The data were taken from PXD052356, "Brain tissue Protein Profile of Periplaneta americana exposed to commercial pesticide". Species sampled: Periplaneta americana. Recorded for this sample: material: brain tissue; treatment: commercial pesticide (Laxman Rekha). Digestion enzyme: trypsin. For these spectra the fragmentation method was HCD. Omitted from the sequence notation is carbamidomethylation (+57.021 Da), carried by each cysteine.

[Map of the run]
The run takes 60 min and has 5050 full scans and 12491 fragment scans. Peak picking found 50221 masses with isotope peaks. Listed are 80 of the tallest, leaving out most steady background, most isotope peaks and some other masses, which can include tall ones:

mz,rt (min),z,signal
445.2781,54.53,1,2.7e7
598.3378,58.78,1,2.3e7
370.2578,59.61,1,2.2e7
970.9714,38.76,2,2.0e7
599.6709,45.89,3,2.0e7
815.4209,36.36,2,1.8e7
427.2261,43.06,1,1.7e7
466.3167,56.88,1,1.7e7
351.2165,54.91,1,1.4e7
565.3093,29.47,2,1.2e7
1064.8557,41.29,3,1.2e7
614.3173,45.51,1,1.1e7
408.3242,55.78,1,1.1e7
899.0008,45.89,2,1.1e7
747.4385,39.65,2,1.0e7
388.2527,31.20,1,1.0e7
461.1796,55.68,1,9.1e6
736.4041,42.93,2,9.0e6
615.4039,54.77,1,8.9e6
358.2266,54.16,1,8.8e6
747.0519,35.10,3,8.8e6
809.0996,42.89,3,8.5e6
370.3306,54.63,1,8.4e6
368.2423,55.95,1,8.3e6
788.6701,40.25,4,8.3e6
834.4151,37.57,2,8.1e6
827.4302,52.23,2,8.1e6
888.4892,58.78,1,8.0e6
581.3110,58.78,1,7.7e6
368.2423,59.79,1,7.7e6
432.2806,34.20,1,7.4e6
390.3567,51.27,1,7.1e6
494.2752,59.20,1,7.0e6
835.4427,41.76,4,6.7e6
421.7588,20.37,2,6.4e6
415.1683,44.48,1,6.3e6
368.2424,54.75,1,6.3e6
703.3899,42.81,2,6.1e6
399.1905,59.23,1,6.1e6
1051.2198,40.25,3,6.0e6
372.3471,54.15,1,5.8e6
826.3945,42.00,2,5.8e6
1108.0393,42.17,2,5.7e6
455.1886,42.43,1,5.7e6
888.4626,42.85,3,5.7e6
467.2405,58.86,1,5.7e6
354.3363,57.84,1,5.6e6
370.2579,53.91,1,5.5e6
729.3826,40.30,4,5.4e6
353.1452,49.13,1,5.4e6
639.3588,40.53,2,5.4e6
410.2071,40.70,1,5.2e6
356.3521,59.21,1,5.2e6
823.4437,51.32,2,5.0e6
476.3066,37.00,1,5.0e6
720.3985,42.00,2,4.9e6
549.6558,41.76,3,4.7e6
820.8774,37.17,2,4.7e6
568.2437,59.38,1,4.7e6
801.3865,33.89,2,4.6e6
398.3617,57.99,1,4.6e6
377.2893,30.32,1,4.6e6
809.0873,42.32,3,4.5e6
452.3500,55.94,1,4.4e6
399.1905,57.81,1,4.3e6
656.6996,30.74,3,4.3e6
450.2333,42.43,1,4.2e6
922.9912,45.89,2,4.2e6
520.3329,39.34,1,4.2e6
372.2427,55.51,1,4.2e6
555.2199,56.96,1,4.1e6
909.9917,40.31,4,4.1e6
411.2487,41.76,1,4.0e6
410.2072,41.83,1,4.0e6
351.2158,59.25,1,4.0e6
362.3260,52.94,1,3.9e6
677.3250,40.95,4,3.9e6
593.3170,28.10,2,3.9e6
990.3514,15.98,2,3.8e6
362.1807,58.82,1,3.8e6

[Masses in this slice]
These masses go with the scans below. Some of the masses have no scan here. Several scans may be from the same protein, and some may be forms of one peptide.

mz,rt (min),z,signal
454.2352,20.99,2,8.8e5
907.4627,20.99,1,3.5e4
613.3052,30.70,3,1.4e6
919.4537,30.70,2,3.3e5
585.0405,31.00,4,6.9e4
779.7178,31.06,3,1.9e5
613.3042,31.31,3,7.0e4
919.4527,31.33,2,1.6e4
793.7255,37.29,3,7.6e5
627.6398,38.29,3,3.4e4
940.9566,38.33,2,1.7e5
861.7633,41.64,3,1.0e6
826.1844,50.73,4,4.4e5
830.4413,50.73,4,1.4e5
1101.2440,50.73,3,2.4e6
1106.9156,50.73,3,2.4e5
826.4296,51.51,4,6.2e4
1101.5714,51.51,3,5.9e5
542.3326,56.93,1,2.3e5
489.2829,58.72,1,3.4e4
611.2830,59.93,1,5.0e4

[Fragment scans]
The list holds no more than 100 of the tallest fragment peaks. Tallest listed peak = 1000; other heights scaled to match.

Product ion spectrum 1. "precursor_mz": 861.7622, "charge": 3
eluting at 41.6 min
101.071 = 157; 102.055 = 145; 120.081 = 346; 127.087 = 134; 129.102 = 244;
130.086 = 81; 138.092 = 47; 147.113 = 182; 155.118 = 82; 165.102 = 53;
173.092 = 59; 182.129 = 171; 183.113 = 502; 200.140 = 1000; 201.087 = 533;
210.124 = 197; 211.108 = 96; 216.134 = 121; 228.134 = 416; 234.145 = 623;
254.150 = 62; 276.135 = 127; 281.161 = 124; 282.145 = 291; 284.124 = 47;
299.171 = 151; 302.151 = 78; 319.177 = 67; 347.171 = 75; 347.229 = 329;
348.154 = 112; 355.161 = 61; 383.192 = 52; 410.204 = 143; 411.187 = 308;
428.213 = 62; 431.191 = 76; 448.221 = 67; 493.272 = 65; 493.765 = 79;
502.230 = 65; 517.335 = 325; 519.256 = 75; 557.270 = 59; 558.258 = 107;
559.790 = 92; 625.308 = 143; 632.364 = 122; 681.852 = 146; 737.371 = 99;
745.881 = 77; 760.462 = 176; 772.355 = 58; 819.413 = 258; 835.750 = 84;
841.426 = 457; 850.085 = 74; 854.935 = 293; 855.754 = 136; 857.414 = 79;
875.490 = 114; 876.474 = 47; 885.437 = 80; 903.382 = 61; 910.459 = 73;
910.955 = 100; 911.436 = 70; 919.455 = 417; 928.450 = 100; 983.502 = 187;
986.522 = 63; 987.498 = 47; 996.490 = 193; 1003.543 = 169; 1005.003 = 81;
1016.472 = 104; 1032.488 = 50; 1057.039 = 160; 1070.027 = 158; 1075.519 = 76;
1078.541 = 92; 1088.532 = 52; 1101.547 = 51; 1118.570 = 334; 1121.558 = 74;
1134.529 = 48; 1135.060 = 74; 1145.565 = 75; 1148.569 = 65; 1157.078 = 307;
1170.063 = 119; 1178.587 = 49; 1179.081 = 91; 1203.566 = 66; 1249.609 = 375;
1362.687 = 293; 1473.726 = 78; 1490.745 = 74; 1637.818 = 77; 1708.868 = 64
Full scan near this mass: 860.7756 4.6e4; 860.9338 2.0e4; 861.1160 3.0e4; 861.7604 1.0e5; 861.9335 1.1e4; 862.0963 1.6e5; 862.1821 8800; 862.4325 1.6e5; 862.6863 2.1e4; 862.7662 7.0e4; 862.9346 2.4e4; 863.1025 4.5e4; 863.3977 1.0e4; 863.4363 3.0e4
Best hit: QVAEFK[Carbamyl]EAFQLMDQDKDGIISK - fairly high
Matched peaks:
m/z 101.07: a1
m/z 102.06: Imm-E
m/z 120.08: Imm-F
m/z 129.10: y1-H2O
m/z 130.09: y1-NH3
m/z 147.11: y1
m/z 173.09: internal AE-CO
m/z 200.14: a2
m/z 201.09: internal AE
m/z 210.12: b2-H2O
m/z 211.11: b2-NH3
m/z 216.13: y2-H2O
m/z 228.13: b2
m/z 234.15: y2
m/z 276.14: internal FQ
m/z 281.16: b3-H2O
m/z 282.15: b3-NH3
m/z 299.17: b3
m/z 319.18: internal FK[Carbamyl]
m/z 347.17: internal AFQ
m/z 347.23: y3
m/z 348.15: internal AEF
m/z 410.20: b4-H2O
m/z 411.19: b4-NH3
m/z 428.21: b4
m/z 448.22: internal EFK[Carbamyl]
m/z 493.27: y9-H2O 2+
m/z 493.77: y9-NH3 2+
m/z 517.34: y5
m/z 519.26: internal AEFK[Carbamyl]
m/z 557.27: b5-H2O
m/z 558.26: b5-NH3
m/z 559.79: y10 2+
m/z 625.31: y11 2+
m/z 632.36: y6
m/z 681.85: y12 2+
m/z 737.37: y13-NH3 2+
m/z 745.88: y13 2+
m/z 760.46: y7
m/z 819.41: y14 2+
m/z 854.94: y15 2+
m/z 855.75: prec-H2O 3+
m/z 857.41: b7-H2O
m/z 875.49: y8
m/z 910.46: y16-H2O 2+
m/z 910.96: y16-H2O 2+ M+1
m/z 919.46: y16 2+
m/z 928.45: b8-H2O
m/z 986.52: y9-NH3
m/z 996.49: y17-NH3 2+
m/z 1003.54: y9
m/z 1005.00: y17 2+
m/z 1070.03: y18-NH3 2+
m/z 1075.52: b9-H2O
m/z 1078.54: y18 2+
m/z 1101.55: y10-NH3
m/z 1118.57: y10
m/z 1170.06: y20-NH3 2+
m/z 1178.59: y20 2+
m/z 1179.08: y20 2+ M+1
m/z 1249.61: y11
m/z 1362.69: y12
m/z 1473.73: y13-NH3
m/z 1490.75: y13
m/z 1637.82: y14
m/z 1708.87: y15

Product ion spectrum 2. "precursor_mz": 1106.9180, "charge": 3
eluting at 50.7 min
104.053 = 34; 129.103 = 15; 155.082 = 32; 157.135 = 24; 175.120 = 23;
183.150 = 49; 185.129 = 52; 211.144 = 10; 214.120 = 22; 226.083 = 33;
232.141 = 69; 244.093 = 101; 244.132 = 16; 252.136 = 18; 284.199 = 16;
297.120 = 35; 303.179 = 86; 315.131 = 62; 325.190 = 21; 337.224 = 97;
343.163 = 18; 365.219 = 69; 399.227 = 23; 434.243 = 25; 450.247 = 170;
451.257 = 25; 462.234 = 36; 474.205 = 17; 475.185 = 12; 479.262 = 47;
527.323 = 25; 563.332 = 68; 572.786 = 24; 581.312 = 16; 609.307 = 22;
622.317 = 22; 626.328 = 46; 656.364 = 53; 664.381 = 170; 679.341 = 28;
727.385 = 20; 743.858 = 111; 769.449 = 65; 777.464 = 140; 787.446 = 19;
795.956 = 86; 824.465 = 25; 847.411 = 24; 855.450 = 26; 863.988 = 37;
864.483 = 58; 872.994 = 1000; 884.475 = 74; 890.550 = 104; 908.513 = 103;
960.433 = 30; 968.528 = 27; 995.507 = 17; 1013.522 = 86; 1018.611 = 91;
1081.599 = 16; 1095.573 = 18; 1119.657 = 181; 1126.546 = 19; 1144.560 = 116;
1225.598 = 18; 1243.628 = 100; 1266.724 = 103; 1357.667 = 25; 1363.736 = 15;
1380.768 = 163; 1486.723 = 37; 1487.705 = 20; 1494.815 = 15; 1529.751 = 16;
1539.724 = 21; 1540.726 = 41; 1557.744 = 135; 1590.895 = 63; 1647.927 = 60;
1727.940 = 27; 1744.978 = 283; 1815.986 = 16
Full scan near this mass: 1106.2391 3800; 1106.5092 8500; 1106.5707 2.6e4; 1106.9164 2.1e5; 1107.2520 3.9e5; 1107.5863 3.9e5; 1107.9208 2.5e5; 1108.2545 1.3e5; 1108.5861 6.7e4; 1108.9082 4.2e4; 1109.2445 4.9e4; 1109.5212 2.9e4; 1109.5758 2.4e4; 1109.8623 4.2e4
Best hit: LAVDKELDEMVNEAP[Oxidation]GPINFTQLLTLFAGR isolated at M+1 - fairly high
Matched peaks:
m/z 104.05: Imm-M
m/z 155.08: internal GP
m/z 157.14: a2
m/z 175.12: y1
m/z 183.15: internal PI-CO
m/z 185.13: b2
m/z 211.14: internal PI
m/z 214.12: internal VN
m/z 226.08: internal NE-H2O
m/z 232.14: y2
m/z 244.09: internal NE
m/z 244.13: internal DK
m/z 284.20: b3
m/z 297.12: internal NEA-H2O
m/z 303.18: y3
m/z 315.13: internal NEA
m/z 325.19: internal PIN
m/z 343.16: internal VNE
m/z 399.23: b4
m/z 450.25: y4
m/z 474.21: internal EMVN
m/z 475.19: internal DEMV
m/z 527.32: b5
m/z 563.33: y5
m/z 572.79: b10 2+
m/z 622.32: b11 2+
m/z 656.36: b6
m/z 664.38: y6
m/z 679.34: b12 2+
m/z 743.86: b13 2+
m/z 769.45: b7
m/z 777.46: y7
m/z 787.45: y14-NH3 2+
m/z 795.96: y14 2+
m/z 824.47: y15 2+
m/z 884.48: b8
m/z 890.55: y8
m/z 995.51: b9-H2O
m/z 1013.52: b9
m/z 1018.61: y9
m/z 1119.66: y10
m/z 1126.55: b10-H2O
m/z 1144.56: b10
m/z 1243.63: b11
m/z 1266.72: y11
m/z 1357.67: b12
m/z 1363.74: y12-NH3
m/z 1380.77: y12
m/z 1486.72: b13
m/z 1529.75: a14
m/z 1540.73: b14-NH3
m/z 1557.74: b14
m/z 1590.90: y14
m/z 1647.93: y15

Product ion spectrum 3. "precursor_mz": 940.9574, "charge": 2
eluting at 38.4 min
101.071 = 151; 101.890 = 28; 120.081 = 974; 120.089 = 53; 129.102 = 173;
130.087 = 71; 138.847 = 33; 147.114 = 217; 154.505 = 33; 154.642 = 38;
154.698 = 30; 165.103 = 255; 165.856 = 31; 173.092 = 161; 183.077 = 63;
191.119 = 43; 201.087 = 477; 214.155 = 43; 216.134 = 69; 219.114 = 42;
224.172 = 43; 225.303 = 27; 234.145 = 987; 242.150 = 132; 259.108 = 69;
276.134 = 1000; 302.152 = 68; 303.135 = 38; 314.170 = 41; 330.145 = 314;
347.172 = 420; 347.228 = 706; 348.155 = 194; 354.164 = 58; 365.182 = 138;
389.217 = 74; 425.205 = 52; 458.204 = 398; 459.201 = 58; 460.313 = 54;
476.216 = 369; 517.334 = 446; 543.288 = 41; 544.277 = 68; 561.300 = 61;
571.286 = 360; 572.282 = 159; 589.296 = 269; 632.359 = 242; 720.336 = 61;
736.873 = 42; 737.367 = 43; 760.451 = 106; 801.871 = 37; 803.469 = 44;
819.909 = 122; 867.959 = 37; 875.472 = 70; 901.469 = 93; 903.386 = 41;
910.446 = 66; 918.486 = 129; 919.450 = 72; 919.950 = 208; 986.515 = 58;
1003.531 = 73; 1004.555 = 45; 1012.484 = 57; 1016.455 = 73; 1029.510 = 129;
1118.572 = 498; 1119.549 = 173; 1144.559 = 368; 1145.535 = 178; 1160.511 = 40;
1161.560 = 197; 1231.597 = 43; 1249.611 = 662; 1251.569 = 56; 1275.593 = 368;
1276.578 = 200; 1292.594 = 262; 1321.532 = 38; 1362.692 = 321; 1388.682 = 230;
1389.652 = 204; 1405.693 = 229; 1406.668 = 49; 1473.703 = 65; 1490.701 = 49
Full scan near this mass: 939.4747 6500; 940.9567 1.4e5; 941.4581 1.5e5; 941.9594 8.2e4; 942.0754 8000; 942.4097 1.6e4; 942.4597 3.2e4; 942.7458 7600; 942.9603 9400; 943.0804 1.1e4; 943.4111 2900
Compared with scan 1, this peptide measures about 702.36 Da lighter. Recurring here: that scan's y1, y2, y3, y5 and y6.
Best hit: EAFQLMDQDK[Carbamyl]DGIISK - fairly high
Matched peaks:
m/z 101.07: Imm-Q
m/z 120.08: Imm-F
m/z 129.10: y1-H2O
m/z 130.09: y1-NH3
m/z 147.11: y1
m/z 173.09: a2
m/z 183.08: b2-H2O
m/z 191.12: internal AF-CO
m/z 201.09: b2
m/z 214.16: internal QL-CO
m/z 216.13: y2-H2O
m/z 219.11: internal AF
m/z 234.15: y2
m/z 242.15: internal QL
m/z 276.13: internal FQ
m/z 330.15: b3-H2O
m/z 347.17: internal AFQ
m/z 347.23: y3
m/z 348.16: b3
m/z 389.22: internal FQL
m/z 458.20: b4-H2O
m/z 460.31: y4
m/z 476.22: b4
m/z 517.33: y5
m/z 561.30: a5
m/z 571.29: b5-H2O
m/z 589.30: b5
m/z 632.36: y6
m/z 720.34: b6
m/z 803.47: y7
m/z 901.47: y8-NH3
m/z 918.49: y8
m/z 1029.51: y9-NH3
m/z 1144.56: y10-NH3
m/z 1161.56: y10
m/z 1275.59: y11-NH3
m/z 1388.68: y12-NH3
m/z 1405.69: y12

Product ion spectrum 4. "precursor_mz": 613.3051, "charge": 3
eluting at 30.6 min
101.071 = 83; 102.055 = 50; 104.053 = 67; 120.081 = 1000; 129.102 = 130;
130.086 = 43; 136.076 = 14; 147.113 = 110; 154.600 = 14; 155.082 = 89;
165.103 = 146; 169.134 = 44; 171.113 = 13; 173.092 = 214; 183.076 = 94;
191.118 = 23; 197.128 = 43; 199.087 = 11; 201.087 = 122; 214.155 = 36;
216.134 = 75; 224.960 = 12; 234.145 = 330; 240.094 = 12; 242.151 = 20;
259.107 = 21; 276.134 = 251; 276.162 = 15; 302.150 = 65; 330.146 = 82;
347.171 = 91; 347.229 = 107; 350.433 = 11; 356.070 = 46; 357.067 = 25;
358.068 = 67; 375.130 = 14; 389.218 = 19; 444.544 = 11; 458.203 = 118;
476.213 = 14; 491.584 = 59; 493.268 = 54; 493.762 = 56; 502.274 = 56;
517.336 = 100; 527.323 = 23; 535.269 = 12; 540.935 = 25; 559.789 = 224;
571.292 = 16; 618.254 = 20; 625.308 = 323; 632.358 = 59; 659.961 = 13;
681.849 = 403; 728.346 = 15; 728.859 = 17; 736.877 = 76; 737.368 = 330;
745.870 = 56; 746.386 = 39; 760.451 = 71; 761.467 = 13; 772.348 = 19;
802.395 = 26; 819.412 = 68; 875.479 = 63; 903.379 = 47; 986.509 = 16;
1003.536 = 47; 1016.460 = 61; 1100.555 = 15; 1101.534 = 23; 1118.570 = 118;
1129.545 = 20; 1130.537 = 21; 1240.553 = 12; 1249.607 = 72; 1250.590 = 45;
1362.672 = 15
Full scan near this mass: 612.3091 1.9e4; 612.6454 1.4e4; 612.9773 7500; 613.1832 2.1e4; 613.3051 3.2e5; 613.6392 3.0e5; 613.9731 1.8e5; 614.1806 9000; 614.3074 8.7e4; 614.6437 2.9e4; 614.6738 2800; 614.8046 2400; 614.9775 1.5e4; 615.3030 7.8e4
Compared with scan 3, the neutral mass is about 43.01 Da lighter. Recurring here: that scan's b2, b4, y1, y2, y3, y5 and y6. Moved by the same mass: that scan's y7 to 760.45, y8 to 875.48, y10 to 1118.57, y12 to 1362.67.
Best hit: EAFQLMDQDKDGIISK - high
Matched peaks:
m/z 101.07: Imm-Q
m/z 102.06: a1
m/z 104.05: Imm-M
m/z 120.08: Imm-F
m/z 129.10: y1-H2O
m/z 130.09: y1-NH3
m/z 147.11: y1
m/z 171.11: internal GI
m/z 173.09: a2
m/z 183.08: b2-H2O
m/z 201.09: b2
m/z 214.16: internal QL-CO
m/z 216.13: y2-H2O
m/z 234.15: y2
m/z 242.15: internal QL
m/z 276.13: internal FQ
m/z 330.15: b3-H2O
m/z 347.17: internal AFQ
m/z 347.23: y3
m/z 375.13: internal MDQ
m/z 389.22: internal FQL
m/z 458.20: b4-H2O
m/z 476.21: b4
m/z 493.27: y9-H2O 2+
m/z 493.76: y9-NH3 2+
m/z 502.27: y9 2+
m/z 517.34: y5
m/z 559.79: y10 2+
m/z 571.29: b5-H2O
m/z 625.31: y11 2+
m/z 632.36: y6
m/z 681.85: y12 2+
m/z 736.88: y13-H2O 2+
m/z 737.37: y13-NH3 2+
m/z 745.87: y13 2+
m/z 760.45: y7
m/z 819.41: y14 2+
m/z 875.48: y8
m/z 986.51: y9-NH3
m/z 1003.54: y9
m/z 1100.56: y10-H2O
m/z 1101.53: y10-NH3
m/z 1118.57: y10
m/z 1249.61: y11
m/z 1362.67: y12

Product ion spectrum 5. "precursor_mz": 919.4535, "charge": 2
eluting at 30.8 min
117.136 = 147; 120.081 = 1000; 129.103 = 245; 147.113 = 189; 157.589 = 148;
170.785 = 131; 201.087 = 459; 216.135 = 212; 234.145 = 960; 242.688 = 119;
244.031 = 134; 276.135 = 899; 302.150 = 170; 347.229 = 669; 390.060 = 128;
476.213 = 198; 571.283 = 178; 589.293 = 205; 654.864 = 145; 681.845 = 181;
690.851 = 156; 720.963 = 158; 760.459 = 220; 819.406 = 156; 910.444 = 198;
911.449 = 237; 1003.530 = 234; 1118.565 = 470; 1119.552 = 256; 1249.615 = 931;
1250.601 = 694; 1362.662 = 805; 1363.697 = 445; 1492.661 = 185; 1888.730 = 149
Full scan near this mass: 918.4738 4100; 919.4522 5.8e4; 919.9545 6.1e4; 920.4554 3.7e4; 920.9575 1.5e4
Same neutral mass as scan 4, in a different charge state and at about the same time. Recurring here: that scan's y2, y3, y7, y9, y10, y11, y12 2+ and y14 2+.
Best hit: EAFQLMDQDKDGIISK - high
Matched peaks:
m/z 120.08: Imm-F
m/z 129.10: y1-H2O
m/z 147.11: y1
m/z 201.09: b2
m/z 216.14: y2-H2O
m/z 234.15: y2
m/z 276.14: internal FQ
m/z 347.23: y3
m/z 476.21: b4
m/z 571.28: b5-H2O
m/z 589.29: b5
m/z 681.85: y12 2+
m/z 760.46: y7
m/z 819.41: y14 2+
m/z 910.44: prec-H2O 2+
m/z 1003.53: y9
m/z 1118.57: y10
m/z 1249.62: y11

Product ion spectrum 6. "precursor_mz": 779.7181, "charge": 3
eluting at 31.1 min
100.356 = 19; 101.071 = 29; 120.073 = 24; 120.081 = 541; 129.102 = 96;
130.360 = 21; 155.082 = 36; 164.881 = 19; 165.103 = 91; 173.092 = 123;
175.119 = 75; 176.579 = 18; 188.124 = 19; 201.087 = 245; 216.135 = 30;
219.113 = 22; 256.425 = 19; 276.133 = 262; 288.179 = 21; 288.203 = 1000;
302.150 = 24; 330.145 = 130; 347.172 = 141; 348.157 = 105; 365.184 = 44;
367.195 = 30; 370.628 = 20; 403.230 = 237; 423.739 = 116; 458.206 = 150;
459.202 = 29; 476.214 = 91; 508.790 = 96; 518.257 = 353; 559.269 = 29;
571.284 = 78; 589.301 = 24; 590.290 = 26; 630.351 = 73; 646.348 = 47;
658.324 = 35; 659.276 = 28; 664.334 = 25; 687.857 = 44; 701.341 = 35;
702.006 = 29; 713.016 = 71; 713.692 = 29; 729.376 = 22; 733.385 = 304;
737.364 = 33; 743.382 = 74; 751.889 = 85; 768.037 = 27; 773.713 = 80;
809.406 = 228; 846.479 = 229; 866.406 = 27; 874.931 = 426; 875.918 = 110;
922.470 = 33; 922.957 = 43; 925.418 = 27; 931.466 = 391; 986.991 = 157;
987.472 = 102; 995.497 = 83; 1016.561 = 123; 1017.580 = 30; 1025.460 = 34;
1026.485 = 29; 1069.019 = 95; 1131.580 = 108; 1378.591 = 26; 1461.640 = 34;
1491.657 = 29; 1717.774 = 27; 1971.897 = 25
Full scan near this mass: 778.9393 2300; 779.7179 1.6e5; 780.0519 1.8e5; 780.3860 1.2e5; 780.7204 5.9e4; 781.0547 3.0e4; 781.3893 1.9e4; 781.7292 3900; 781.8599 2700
Compared with scan 4, the neutral mass is about 499.24 Da heavier. The peaks in common include scan 4's b2 and b4. Shifted by that mass: scan 4's y1 to 646.35 (y5 here), y2 to 733.39 (y6 here), y3 to 846.48 (y7 here), y5 to 1016.56 (y9 here), y6 to 1131.58 (y10 here).
Best hit: EAFQLMDQDKDGIISKN[Deamidated]DLR - high
Matched peaks:
m/z 101.07: Imm-Q
m/z 120.08: Imm-F
m/z 173.09: a2
m/z 175.12: y1
m/z 201.09: b2
m/z 216.14: internal SK
m/z 219.11: internal AF
m/z 276.13: internal FQ
m/z 288.20: y2
m/z 330.15: b3-H2O
m/z 347.17: internal AFQ
m/z 348.16: b3
m/z 367.20: y6 2+
m/z 403.23: y3
m/z 423.74: y7 2+
m/z 458.21: b4-H2O
m/z 476.21: b4
m/z 508.79: y9 2+
m/z 518.26: y4
m/z 571.28: b5-H2O
m/z 589.30: b5
m/z 630.35: y11 2+
m/z 646.35: y5
m/z 687.86: y12 2+
m/z 733.39: y6
m/z 743.38: y13-NH3 2+
m/z 751.89: y13 2+
m/z 773.71: prec-H2O 3+
m/z 809.41: y14 2+
m/z 846.48: y7
m/z 866.41: y15-NH3 2+
m/z 874.93: y15 2+
m/z 922.47: y16-H2O 2+
m/z 922.96: y16-NH3 2+
m/z 931.47: y16 2+
m/z 986.99: y17-NH3 2+
m/z 995.50: y17 2+
m/z 1016.56: y9
m/z 1025.46: b18 2+
m/z 1069.02: y18 2+
m/z 1131.58: y10
m/z 1378.59: b12
m/z 1491.66: b13

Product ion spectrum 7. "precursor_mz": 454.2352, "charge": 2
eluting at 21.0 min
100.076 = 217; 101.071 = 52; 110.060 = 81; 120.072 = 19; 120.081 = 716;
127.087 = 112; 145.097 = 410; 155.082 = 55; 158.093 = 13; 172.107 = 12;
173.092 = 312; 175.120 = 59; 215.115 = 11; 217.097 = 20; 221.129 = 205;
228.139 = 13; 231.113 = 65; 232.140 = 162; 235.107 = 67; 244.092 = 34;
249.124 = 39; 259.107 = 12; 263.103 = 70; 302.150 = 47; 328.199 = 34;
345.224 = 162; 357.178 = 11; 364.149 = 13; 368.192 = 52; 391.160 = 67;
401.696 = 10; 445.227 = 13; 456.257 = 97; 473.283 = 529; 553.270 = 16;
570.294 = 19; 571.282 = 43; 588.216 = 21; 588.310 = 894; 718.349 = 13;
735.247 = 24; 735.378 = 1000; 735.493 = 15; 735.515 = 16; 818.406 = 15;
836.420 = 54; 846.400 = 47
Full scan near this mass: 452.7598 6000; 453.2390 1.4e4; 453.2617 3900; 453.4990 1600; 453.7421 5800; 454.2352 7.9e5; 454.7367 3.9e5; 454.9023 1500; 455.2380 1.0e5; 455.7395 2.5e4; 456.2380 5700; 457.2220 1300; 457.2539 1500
Best hit: ATFDQLGR - high
Matched peaks:
m/z 101.07: Imm-Q
m/z 120.08: Imm-F
m/z 145.10: a2
m/z 155.08: b2-H2O
m/z 158.09: y1-NH3
m/z 173.09: b2
m/z 175.12: y1
m/z 215.12: y2-NH3
m/z 221.13: internal TF-CO
m/z 231.11: internal TF-H2O
m/z 232.14: y2
m/z 235.11: internal FD-CO
m/z 244.09: internal DQ
m/z 249.12: internal TF
m/z 263.10: internal FD
m/z 302.15: b3-H2O
m/z 328.20: y3-NH3
m/z 345.22: y3
m/z 357.18: internal DQL
m/z 364.15: internal TFD
m/z 368.19: y6 2+
m/z 391.16: internal FDQ
m/z 445.23: prec-H2O 2+
m/z 456.26: y4-NH3
m/z 473.28: y4
m/z 570.29: y5-H2O
m/z 571.28: y5-NH3
m/z 588.31: y5
m/z 718.35: y6-NH3
m/z 735.38: y6
m/z 836.42: y7

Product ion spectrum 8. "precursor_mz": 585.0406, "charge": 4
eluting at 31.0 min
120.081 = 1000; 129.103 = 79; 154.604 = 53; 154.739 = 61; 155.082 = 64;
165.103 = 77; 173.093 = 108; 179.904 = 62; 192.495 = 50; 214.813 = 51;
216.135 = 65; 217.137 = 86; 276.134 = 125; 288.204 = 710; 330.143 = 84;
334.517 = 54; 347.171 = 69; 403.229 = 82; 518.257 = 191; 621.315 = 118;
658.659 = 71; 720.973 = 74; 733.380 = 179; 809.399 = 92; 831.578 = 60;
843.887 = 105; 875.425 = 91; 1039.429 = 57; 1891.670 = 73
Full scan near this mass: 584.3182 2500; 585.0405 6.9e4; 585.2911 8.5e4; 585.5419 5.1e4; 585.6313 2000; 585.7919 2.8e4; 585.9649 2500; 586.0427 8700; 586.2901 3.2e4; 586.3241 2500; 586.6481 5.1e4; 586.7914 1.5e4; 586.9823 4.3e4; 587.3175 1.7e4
Same neutral mass as scan 6, in a different charge state and at about the same time. The peaks in common include that scan's y2, y3, y4, y6 and y14 2+.
Best hit: EAFQLMDQDKDGIISKN[Deamidated]DLR - fairly high
Matched peaks:
m/z 120.08: Imm-F
m/z 173.09: a2
m/z 216.14: internal SK
m/z 276.13: internal FQ
m/z 288.20: y2
m/z 330.14: b3-H2O
m/z 347.17: internal AFQ
m/z 403.23: y3
m/z 518.26: y4
m/z 621.32: y16 3+
m/z 733.38: y6
m/z 809.40: y14 2+

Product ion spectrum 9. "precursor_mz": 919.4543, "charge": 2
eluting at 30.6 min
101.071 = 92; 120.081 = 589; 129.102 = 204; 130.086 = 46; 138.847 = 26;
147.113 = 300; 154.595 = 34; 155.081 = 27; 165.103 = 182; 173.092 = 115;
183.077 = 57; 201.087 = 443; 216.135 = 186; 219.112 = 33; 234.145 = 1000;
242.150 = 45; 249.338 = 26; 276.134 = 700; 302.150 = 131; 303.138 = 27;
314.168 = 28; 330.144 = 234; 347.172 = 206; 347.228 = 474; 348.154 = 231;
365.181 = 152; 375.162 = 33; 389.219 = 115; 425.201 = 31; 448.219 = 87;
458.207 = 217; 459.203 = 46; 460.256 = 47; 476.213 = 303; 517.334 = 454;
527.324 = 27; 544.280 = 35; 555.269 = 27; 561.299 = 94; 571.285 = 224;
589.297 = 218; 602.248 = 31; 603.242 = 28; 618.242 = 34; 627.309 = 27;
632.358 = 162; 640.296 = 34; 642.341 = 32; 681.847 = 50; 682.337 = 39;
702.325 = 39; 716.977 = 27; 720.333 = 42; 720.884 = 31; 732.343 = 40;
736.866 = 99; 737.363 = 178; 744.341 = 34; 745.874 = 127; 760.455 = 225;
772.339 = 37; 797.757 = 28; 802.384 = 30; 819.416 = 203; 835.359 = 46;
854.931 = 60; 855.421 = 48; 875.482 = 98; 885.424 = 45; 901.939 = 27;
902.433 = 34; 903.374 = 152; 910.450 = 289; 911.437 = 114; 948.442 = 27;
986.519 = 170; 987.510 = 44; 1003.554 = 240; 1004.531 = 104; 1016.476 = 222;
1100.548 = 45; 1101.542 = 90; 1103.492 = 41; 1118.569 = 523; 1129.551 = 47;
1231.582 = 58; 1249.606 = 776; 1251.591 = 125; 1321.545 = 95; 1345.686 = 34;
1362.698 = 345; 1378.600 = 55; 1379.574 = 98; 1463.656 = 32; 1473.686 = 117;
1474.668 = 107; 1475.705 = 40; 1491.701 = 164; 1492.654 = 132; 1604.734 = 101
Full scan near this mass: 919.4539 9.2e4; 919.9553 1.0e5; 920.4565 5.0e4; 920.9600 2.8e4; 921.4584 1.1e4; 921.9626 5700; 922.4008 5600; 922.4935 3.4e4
The same neutral mass as scan 4, in a different charge state and at about the same time. The peaks in common include that scan's y8, y9, y10, y11, y12, y12 2+, y13 2+ and y14 2+.
Best hit: EAFQLMDQDKDGIISK - high
Matched peaks:
m/z 101.07: Imm-Q
m/z 120.08: Imm-F
m/z 129.10: y1-H2O
m/z 130.09: y1-NH3
m/z 147.11: y1
m/z 173.09: a2
m/z 183.08: b2-H2O
m/z 201.09: b2
m/z 216.14: y2-H2O
m/z 219.11: internal AF
m/z 234.15: y2
m/z 242.15: internal QL
m/z 276.13: internal FQ
m/z 330.14: b3-H2O
m/z 347.17: internal AFQ
m/z 347.23: y3
m/z 348.15: b3
m/z 389.22: internal FQL
m/z 448.22: a4
m/z 458.21: b4-H2O
m/z 460.26: internal AFQL
m/z 476.21: b4
m/z 517.33: y5
m/z 561.30: a5
m/z 571.29: b5-H2O
m/z 589.30: b5
m/z 632.36: y6
m/z 681.85: y12 2+
m/z 702.33: b6-H2O
m/z 720.33: b6
m/z 736.87: y13-H2O 2+
m/z 737.36: y13-NH3 2+
m/z 745.87: y13 2+
m/z 760.46: y7
m/z 819.42: y14 2+
m/z 835.36: b7
m/z 854.93: y15 2+
m/z 875.48: y8
m/z 910.45: prec-H2O 2+
m/z 986.52: y9-NH3
m/z 1003.55: y9
m/z 1100.55: y10-H2O
m/z 1101.54: y10-NH3
m/z 1118.57: y10
m/z 1231.58: y11-H2O
m/z 1249.61: y11
m/z 1345.69: y12-NH3
m/z 1362.70: y12
m/z 1378.60: b12
m/z 1473.69: b13-H2O
m/z 1474.67: b13-NH3
m/z 1491.70: b13
m/z 1604.73: b14

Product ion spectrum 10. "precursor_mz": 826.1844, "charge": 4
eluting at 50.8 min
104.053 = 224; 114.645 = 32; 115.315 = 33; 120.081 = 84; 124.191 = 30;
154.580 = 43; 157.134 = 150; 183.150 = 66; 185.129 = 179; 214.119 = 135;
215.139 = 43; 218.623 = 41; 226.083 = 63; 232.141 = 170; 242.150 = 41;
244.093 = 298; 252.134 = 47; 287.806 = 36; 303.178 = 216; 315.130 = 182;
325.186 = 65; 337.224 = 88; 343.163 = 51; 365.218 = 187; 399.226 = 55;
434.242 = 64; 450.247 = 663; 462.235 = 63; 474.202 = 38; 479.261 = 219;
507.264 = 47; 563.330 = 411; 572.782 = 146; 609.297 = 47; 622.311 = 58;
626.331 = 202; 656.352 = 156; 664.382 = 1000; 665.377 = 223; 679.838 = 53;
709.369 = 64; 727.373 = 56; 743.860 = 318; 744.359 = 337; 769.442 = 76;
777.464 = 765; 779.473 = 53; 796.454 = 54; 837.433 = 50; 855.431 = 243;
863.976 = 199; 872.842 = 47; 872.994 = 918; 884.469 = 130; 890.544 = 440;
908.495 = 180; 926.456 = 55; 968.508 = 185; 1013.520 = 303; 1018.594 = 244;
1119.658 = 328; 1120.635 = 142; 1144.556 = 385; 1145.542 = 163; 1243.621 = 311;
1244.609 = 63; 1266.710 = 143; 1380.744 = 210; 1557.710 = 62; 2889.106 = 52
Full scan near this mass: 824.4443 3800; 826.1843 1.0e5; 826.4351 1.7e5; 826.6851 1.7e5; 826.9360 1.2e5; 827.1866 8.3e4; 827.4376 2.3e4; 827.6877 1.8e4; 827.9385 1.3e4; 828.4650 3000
Best hit: LAVDKELDEMVNEAPGPINFTQLLTLFAGR - high
Matched peaks:
m/z 104.05: Imm-M
m/z 120.08: Imm-F
m/z 157.13: a2
m/z 185.13: b2
m/z 214.12: internal VN
m/z 215.14: internal LT
m/z 226.08: internal NE-H2O
m/z 232.14: y2
m/z 242.15: internal QL
m/z 244.09: internal NE
m/z 252.13: internal PGP
m/z 303.18: y3
m/z 315.13: internal NEA
m/z 325.19: internal PIN
m/z 343.16: internal VNE
m/z 365.22: internal PGPI
m/z 399.23: b4
m/z 450.25: y4
m/z 474.20: internal EMVN
m/z 479.26: internal PGPIN
m/z 507.26: b9 2+
m/z 563.33: y5
m/z 572.78: b10 2+
m/z 622.31: b11 2+
m/z 626.33: internal PGPINF
m/z 656.35: b6
m/z 664.38: y6
m/z 743.86: b13 2+
m/z 744.36: b13 2+ M+1
m/z 769.44: b7
m/z 777.46: y7
m/z 863.98: y16-H2O 2+
m/z 872.99: y16 2+
m/z 884.47: b8
m/z 890.54: y8
m/z 908.50: y17 2+
m/z 968.51: y26 3+
m/z 1013.52: b9
m/z 1018.59: y9
m/z 1119.66: y10
m/z 1144.56: b10
m/z 1243.62: b11
m/z 1266.71: y11
m/z 1380.74: y12

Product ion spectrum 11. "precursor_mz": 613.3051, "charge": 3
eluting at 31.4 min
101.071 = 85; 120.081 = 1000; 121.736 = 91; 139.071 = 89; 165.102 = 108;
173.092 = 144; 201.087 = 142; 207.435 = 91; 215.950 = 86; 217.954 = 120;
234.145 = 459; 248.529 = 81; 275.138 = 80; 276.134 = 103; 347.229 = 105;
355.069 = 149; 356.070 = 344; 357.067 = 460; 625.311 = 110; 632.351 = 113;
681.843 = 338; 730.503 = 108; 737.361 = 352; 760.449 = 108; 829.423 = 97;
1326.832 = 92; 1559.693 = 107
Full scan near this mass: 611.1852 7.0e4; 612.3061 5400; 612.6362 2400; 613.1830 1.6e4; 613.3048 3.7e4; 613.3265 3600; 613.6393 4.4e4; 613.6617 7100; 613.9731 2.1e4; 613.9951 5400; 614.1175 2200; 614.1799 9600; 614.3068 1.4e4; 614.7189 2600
The same precursor as scan 4. The peaks in common include scan 4's b2, y2, y3, y6, y7, y11 2+ and y12 2+.
Best hit: EAFQLMDQDKDGIISK - fairly high
Matched peaks:
m/z 101.07: Imm-Q
m/z 120.08: Imm-F
m/z 173.09: a2
m/z 201.09: b2
m/z 234.15: y2
m/z 276.13: internal FQ
m/z 347.23: y3
m/z 625.31: y11 2+
m/z 632.35: y6
m/z 681.84: y12 2+
m/z 737.36: y13-NH3 2+
m/z 760.45: y7

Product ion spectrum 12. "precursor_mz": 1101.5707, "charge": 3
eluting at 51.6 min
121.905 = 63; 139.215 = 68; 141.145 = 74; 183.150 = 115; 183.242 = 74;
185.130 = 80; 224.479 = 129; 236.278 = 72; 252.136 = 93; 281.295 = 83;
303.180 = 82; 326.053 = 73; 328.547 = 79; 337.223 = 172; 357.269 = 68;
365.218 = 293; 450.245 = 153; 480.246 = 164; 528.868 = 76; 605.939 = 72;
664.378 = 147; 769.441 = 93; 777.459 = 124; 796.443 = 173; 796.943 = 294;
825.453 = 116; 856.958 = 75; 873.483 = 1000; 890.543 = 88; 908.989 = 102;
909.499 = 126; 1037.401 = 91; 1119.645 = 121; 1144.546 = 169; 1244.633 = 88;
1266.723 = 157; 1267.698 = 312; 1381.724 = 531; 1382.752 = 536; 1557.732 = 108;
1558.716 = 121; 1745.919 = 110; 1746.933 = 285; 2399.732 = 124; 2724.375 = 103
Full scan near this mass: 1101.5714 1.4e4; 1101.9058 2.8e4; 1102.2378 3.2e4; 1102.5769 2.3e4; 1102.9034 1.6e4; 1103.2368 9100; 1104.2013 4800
Against scan 10, this peptide measures about 0.98 Da heavier. Recurring here: scan 10's b10, y3, y4, y6, y7, y8, y10 and y11. Moved by the same mass, divided by the ion's charge: that scan's y12 to 1381.72, y16 2+ to 873.48, y17 2+ to 908.99.
Best hit: LAVDKELDEMVNEAPGPIN[Deamidated]FTQLLTLFAGR - fairly high
Matched peaks:
m/z 185.13: b2
m/z 252.14: internal PGP
m/z 303.18: y3
m/z 365.22: internal PGPI
m/z 450.25: y4
m/z 480.25: internal PGPIN[Deamidated]
m/z 664.38: y6
m/z 769.44: b7
m/z 777.46: y7
m/z 796.44: y14 2+
m/z 796.94: y14 2+ M+1
m/z 873.48: y16 2+
m/z 890.54: y8
m/z 908.99: y17 2+
m/z 1119.65: y10
m/z 1144.55: b10
m/z 1266.72: y11
m/z 1381.72: y12
m/z 1557.73: b14

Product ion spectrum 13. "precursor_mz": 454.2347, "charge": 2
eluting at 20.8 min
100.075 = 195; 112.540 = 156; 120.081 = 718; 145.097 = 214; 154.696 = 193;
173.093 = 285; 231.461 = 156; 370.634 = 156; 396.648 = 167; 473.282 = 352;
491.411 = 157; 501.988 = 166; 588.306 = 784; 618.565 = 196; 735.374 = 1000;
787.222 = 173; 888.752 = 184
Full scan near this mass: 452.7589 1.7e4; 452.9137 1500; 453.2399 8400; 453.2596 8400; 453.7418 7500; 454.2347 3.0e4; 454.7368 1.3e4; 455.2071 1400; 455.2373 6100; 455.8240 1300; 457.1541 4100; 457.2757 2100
Same precursor as scan 7 and at about the same time. Recurring here: scan 7's b2, y4, y5 and y6.
Best hit: ATFDQLGR - fairly high
Matched peaks:
m/z 120.08: Imm-F
m/z 145.10: a2
m/z 173.09: b2
m/z 473.28: y4
m/z 588.31: y5
m/z 735.37: y6

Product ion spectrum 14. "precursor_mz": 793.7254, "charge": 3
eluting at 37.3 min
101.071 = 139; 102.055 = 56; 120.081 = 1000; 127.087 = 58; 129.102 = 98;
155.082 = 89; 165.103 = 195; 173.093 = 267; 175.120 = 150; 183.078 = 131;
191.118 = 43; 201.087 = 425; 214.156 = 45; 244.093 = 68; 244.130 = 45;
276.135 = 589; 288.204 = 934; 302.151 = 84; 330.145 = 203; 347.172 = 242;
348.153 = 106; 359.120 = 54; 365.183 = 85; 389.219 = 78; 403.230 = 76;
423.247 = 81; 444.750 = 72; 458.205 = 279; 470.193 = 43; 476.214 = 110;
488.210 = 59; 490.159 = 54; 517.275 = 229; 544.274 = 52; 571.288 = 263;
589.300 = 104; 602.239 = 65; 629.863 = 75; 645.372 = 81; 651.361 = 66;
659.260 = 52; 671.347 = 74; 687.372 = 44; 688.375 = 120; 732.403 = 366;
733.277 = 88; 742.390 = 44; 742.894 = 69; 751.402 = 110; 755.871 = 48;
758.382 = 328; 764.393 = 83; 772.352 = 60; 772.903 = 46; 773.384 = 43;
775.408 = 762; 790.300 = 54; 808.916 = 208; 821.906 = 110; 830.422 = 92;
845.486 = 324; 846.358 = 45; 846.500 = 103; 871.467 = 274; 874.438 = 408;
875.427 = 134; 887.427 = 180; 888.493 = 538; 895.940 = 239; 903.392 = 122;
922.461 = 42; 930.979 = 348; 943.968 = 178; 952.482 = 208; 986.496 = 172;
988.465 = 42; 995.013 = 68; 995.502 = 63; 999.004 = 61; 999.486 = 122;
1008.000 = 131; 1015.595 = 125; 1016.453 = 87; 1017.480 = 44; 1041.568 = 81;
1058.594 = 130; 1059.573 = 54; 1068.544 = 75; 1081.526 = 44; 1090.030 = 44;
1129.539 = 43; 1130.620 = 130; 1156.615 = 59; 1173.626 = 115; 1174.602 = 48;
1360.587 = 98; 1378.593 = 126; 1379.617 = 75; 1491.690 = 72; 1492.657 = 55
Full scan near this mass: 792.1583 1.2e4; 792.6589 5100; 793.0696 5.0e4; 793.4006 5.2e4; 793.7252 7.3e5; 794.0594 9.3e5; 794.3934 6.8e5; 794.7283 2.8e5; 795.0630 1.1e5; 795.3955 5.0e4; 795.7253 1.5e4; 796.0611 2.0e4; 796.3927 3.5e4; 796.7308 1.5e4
Against scan 3, the neutral mass is about 498.25 Da heavier. Shared peaks include that scan's b2, b3, b4 and b5.
Best hit: EAFQLMDQDKDGIISK[Carbamyl]NDLR - fairly high
Matched peaks:
m/z 101.07: Imm-Q
m/z 102.06: a1
m/z 120.08: Imm-F
m/z 173.09: a2
m/z 175.12: y1
m/z 183.08: b2-H2O
m/z 201.09: b2
m/z 244.09: internal DQ
m/z 244.13: internal DK
m/z 276.14: internal FQ
m/z 288.20: y2
m/z 330.15: b3-H2O
m/z 347.17: internal AFQ
m/z 348.15: b3
m/z 359.12: internal DQD
m/z 389.22: internal FQL
m/z 403.23: y3
m/z 444.75: y7 2+
m/z 458.21: b4-H2O
m/z 476.21: b4
m/z 488.21: internal SK[Carbamyl]ND
m/z 490.16: internal MDQD
m/z 517.28: y4
m/z 571.29: b5-H2O
m/z 589.30: b5
m/z 651.36: y11 2+
m/z 671.35: y5-NH3
m/z 688.38: y5
m/z 758.38: y6-NH3
m/z 764.39: y13-NH3 2+
m/z 772.90: y13 2+
m/z 775.41: y6
m/z 821.91: y14-NH3 2+
m/z 830.42: y14 2+
m/z 871.47: y7-NH3
m/z 887.43: y15-NH3 2+
m/z 888.49: y7
m/z 895.94: y15 2+
m/z 943.97: y16-NH3 2+
m/z 952.48: y16 2+
m/z 1008.00: y17-NH3 2+
m/z 1041.57: y9-NH3
m/z 1058.59: y9
m/z 1081.53: y18-NH3 2+
m/z 1173.63: y10
m/z 1360.59: b12-H2O
m/z 1378.59: b12
m/z 1491.69: b13

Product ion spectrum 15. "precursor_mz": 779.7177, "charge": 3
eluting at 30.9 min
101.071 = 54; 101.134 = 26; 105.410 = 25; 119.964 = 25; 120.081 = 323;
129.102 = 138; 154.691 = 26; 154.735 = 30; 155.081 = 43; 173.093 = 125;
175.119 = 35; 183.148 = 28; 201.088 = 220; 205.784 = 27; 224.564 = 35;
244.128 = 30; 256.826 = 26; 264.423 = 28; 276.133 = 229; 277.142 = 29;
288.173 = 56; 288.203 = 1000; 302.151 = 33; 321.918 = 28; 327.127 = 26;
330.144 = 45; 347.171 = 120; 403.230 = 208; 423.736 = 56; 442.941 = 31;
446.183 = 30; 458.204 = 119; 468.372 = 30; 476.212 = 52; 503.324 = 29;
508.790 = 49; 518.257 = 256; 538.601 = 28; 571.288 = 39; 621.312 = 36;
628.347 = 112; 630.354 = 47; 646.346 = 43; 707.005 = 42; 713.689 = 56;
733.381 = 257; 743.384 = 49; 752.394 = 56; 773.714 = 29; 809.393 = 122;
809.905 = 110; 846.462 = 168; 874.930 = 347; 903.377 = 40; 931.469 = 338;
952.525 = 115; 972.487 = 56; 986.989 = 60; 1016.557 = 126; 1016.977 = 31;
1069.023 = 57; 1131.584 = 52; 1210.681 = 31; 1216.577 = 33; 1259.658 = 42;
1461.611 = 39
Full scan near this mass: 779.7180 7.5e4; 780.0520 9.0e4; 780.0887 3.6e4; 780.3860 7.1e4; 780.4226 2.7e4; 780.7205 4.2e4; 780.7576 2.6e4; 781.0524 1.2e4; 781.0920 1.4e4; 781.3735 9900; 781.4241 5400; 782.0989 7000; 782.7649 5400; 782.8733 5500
Same precursor as scan 6 and at about the same time. Recurring here: that scan's y9, y9 2+, y10, y11 2+, y14 2+, y15 2+, y16 2+ and y18 2+.
Best hit: EAFQLMDQDKDGIISKN[Deamidated]DLR - high
Matched peaks:
m/z 101.07: Imm-Q
m/z 120.08: Imm-F
m/z 173.09: a2
m/z 175.12: y1
m/z 201.09: b2
m/z 244.13: internal DK
m/z 276.13: internal FQ
m/z 288.20: y2
m/z 330.14: b3-H2O
m/z 347.17: internal AFQ
m/z 403.23: y3
m/z 423.74: y7 2+
m/z 458.20: b4-H2O
m/z 476.21: b4
m/z 508.79: y9 2+
m/z 518.26: y4
m/z 571.29: b5-H2O
m/z 628.35: y5-H2O
m/z 630.35: y11 2+
m/z 646.35: y5
m/z 733.38: y6
m/z 743.38: y13-NH3 2+
m/z 773.71: prec-H2O 3+
m/z 809.39: y14 2+
m/z 846.46: y7
m/z 874.93: y15 2+
m/z 931.47: y16 2+
m/z 986.99: y17-NH3 2+
m/z 1016.56: y9
m/z 1016.98: b18-NH3 2+
m/z 1069.02: y18 2+
m/z 1131.58: y10

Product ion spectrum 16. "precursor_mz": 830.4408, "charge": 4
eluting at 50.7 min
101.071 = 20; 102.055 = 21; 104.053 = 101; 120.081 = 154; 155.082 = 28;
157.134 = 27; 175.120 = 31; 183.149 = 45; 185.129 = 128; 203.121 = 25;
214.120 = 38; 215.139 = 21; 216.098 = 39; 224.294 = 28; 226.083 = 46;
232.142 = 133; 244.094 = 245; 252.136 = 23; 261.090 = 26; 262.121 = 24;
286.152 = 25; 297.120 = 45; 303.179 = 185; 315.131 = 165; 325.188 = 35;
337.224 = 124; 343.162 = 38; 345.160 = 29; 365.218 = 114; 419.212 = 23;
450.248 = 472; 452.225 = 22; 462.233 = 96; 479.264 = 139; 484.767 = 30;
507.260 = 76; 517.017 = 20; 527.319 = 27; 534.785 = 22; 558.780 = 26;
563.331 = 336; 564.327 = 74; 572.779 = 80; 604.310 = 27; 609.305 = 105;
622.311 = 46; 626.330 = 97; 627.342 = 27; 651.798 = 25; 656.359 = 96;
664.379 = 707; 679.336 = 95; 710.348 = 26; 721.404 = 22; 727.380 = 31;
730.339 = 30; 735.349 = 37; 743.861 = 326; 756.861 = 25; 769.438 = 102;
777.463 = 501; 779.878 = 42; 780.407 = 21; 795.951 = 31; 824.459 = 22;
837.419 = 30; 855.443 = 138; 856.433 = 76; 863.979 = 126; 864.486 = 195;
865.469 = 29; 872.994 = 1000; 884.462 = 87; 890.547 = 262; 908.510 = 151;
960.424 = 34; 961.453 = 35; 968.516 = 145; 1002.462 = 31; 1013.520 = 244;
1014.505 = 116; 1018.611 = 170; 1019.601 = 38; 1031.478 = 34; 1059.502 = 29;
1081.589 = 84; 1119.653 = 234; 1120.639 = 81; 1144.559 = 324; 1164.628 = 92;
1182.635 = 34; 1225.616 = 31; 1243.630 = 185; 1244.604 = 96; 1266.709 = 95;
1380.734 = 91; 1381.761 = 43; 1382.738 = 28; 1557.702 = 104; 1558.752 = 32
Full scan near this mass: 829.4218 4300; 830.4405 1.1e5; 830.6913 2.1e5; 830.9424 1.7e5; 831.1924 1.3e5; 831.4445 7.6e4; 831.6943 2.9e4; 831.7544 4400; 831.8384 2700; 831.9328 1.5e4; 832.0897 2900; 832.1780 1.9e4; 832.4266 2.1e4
Best hit: LAVDKELDEMVNEAP[Oxidation]GPINFTQLLTLFAGR isolated at M+1 - fairly high
Matched peaks:
m/z 101.07: Imm-Q
m/z 102.06: Imm-E
m/z 104.05: Imm-M
m/z 120.08: Imm-F
m/z 155.08: internal GP
m/z 157.13: a2
m/z 175.12: y1
m/z 185.13: b2
m/z 214.12: internal VN
m/z 215.14: internal LT
m/z 216.10: internal NE-CO
m/z 226.08: internal NE-H2O
m/z 232.14: y2
m/z 244.09: internal NE
m/z 261.09: internal EM
m/z 262.12: internal NF
m/z 286.15: y3-NH3
m/z 297.12: internal NEA-H2O
m/z 303.18: y3
m/z 315.13: internal NEA
m/z 325.19: internal PIN
m/z 343.16: internal VNE
m/z 345.16: internal MVN
m/z 450.25: y4
m/z 507.26: b9 2+
m/z 527.32: b5
m/z 563.33: y5
m/z 572.78: b10 2+
m/z 622.31: b11 2+
m/z 656.36: b6
m/z 664.38: y6
m/z 679.34: b12 2+
m/z 735.35: b13-NH3 2+
m/z 743.86: b13 2+
m/z 769.44: b7
m/z 777.46: y7
m/z 795.95: y14 2+
m/z 824.46: y15 2+
m/z 884.46: b8
m/z 890.55: y8
m/z 1013.52: b9
m/z 1018.61: y9
m/z 1119.65: y10
m/z 1144.56: b10
m/z 1225.62: b11-H2O
m/z 1243.63: b11
m/z 1266.71: y11

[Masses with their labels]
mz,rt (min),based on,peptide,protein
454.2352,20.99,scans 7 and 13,ATFDQLGR,Putative Per a 8 allergen variant (A0A2P0XIZ1)
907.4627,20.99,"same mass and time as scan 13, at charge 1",ATFDQLGR,Putative Per a 8 allergen variant (A0A2P0XIZ1)
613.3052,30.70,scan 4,EAFQLMDQDKDGIISK,Putative Per a 8 allergen variant (A0A2P0XIZ1)
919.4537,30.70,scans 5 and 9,EAFQLMDQDKDGIISK,Putative Per a 8 allergen variant (A0A2P0XIZ1)
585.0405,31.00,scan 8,EAFQLMDQDKDGIISKN[Deamidated]DLR,Putative Per a 8 allergen variant (A0A2P0XIZ1)
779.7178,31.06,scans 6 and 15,EAFQLMDQDKDGIISKN[Deamidated]DLR,Putative Per a 8 allergen variant (A0A2P0XIZ1)
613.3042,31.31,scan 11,EAFQLMDQDKDGIISK,Putative Per a 8 allergen variant (A0A2P0XIZ1)
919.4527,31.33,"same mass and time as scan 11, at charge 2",EAFQLMDQDKDGIISK,Putative Per a 8 allergen variant (A0A2P0XIZ1)
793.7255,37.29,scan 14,EAFQLMDQDKDGIISK[Carbamyl]NDLR,Putative Per a 8 allergen variant (A0A2P0XIZ1)
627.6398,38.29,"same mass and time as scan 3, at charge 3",EAFQLMDQDK[Carbamyl]DGIISK,Putative Per a 8 allergen variant (A0A2P0XIZ1)
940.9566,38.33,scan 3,EAFQLMDQDK[Carbamyl]DGIISK,Putative Per a 8 allergen variant (A0A2P0XIZ1)
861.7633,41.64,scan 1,QVAEFK[Carbamyl]EAFQLMDQDKDGIISK,Putative Per a 8 allergen variant (A0A2P0XIZ1)
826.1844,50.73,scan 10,LAVDKELDEMVNEAPGPINFTQLLTLFAGR,Putative Per a 8 allergen variant (A0A2P0XIZ1)
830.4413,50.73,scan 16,LAVDKELDEMVNEAP[Oxidation]GPINFTQLLTLFAGR isolated at M+1,Putative Per a 8 allergen variant (A0A2P0XIZ1)
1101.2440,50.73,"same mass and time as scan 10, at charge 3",LAVDKELDEMVNEAPGPINFTQLLTLFAGR,Putative Per a 8 allergen variant (A0A2P0XIZ1)
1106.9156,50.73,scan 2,LAVDKELDEMVNEAP[Oxidation]GPINFTQLLTLFAGR isolated at M+1,Putative Per a 8 allergen variant (A0A2P0XIZ1)
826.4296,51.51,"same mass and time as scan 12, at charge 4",LAVDKELDEMVNEAPGPIN[Deamidated]FTQLLTLFAGR,Putative Per a 8 allergen variant (A0A2P0XIZ1)
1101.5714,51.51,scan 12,LAVDKELDEMVNEAPGPIN[Deamidated]FTQLLTLFAGR,Putative Per a 8 allergen variant (A0A2P0XIZ1)
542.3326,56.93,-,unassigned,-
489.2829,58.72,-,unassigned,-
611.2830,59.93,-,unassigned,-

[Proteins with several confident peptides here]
- Scans 1, 2, 3, 4, 5, 6, 7, 8, 9, 10, 11, 12, 13, 14, 15 and 16: 5 peptides of Putative Per a 8 allergen variant (A0A2P0XIZ1). These scans cover residues 61-124 of its 208 residues.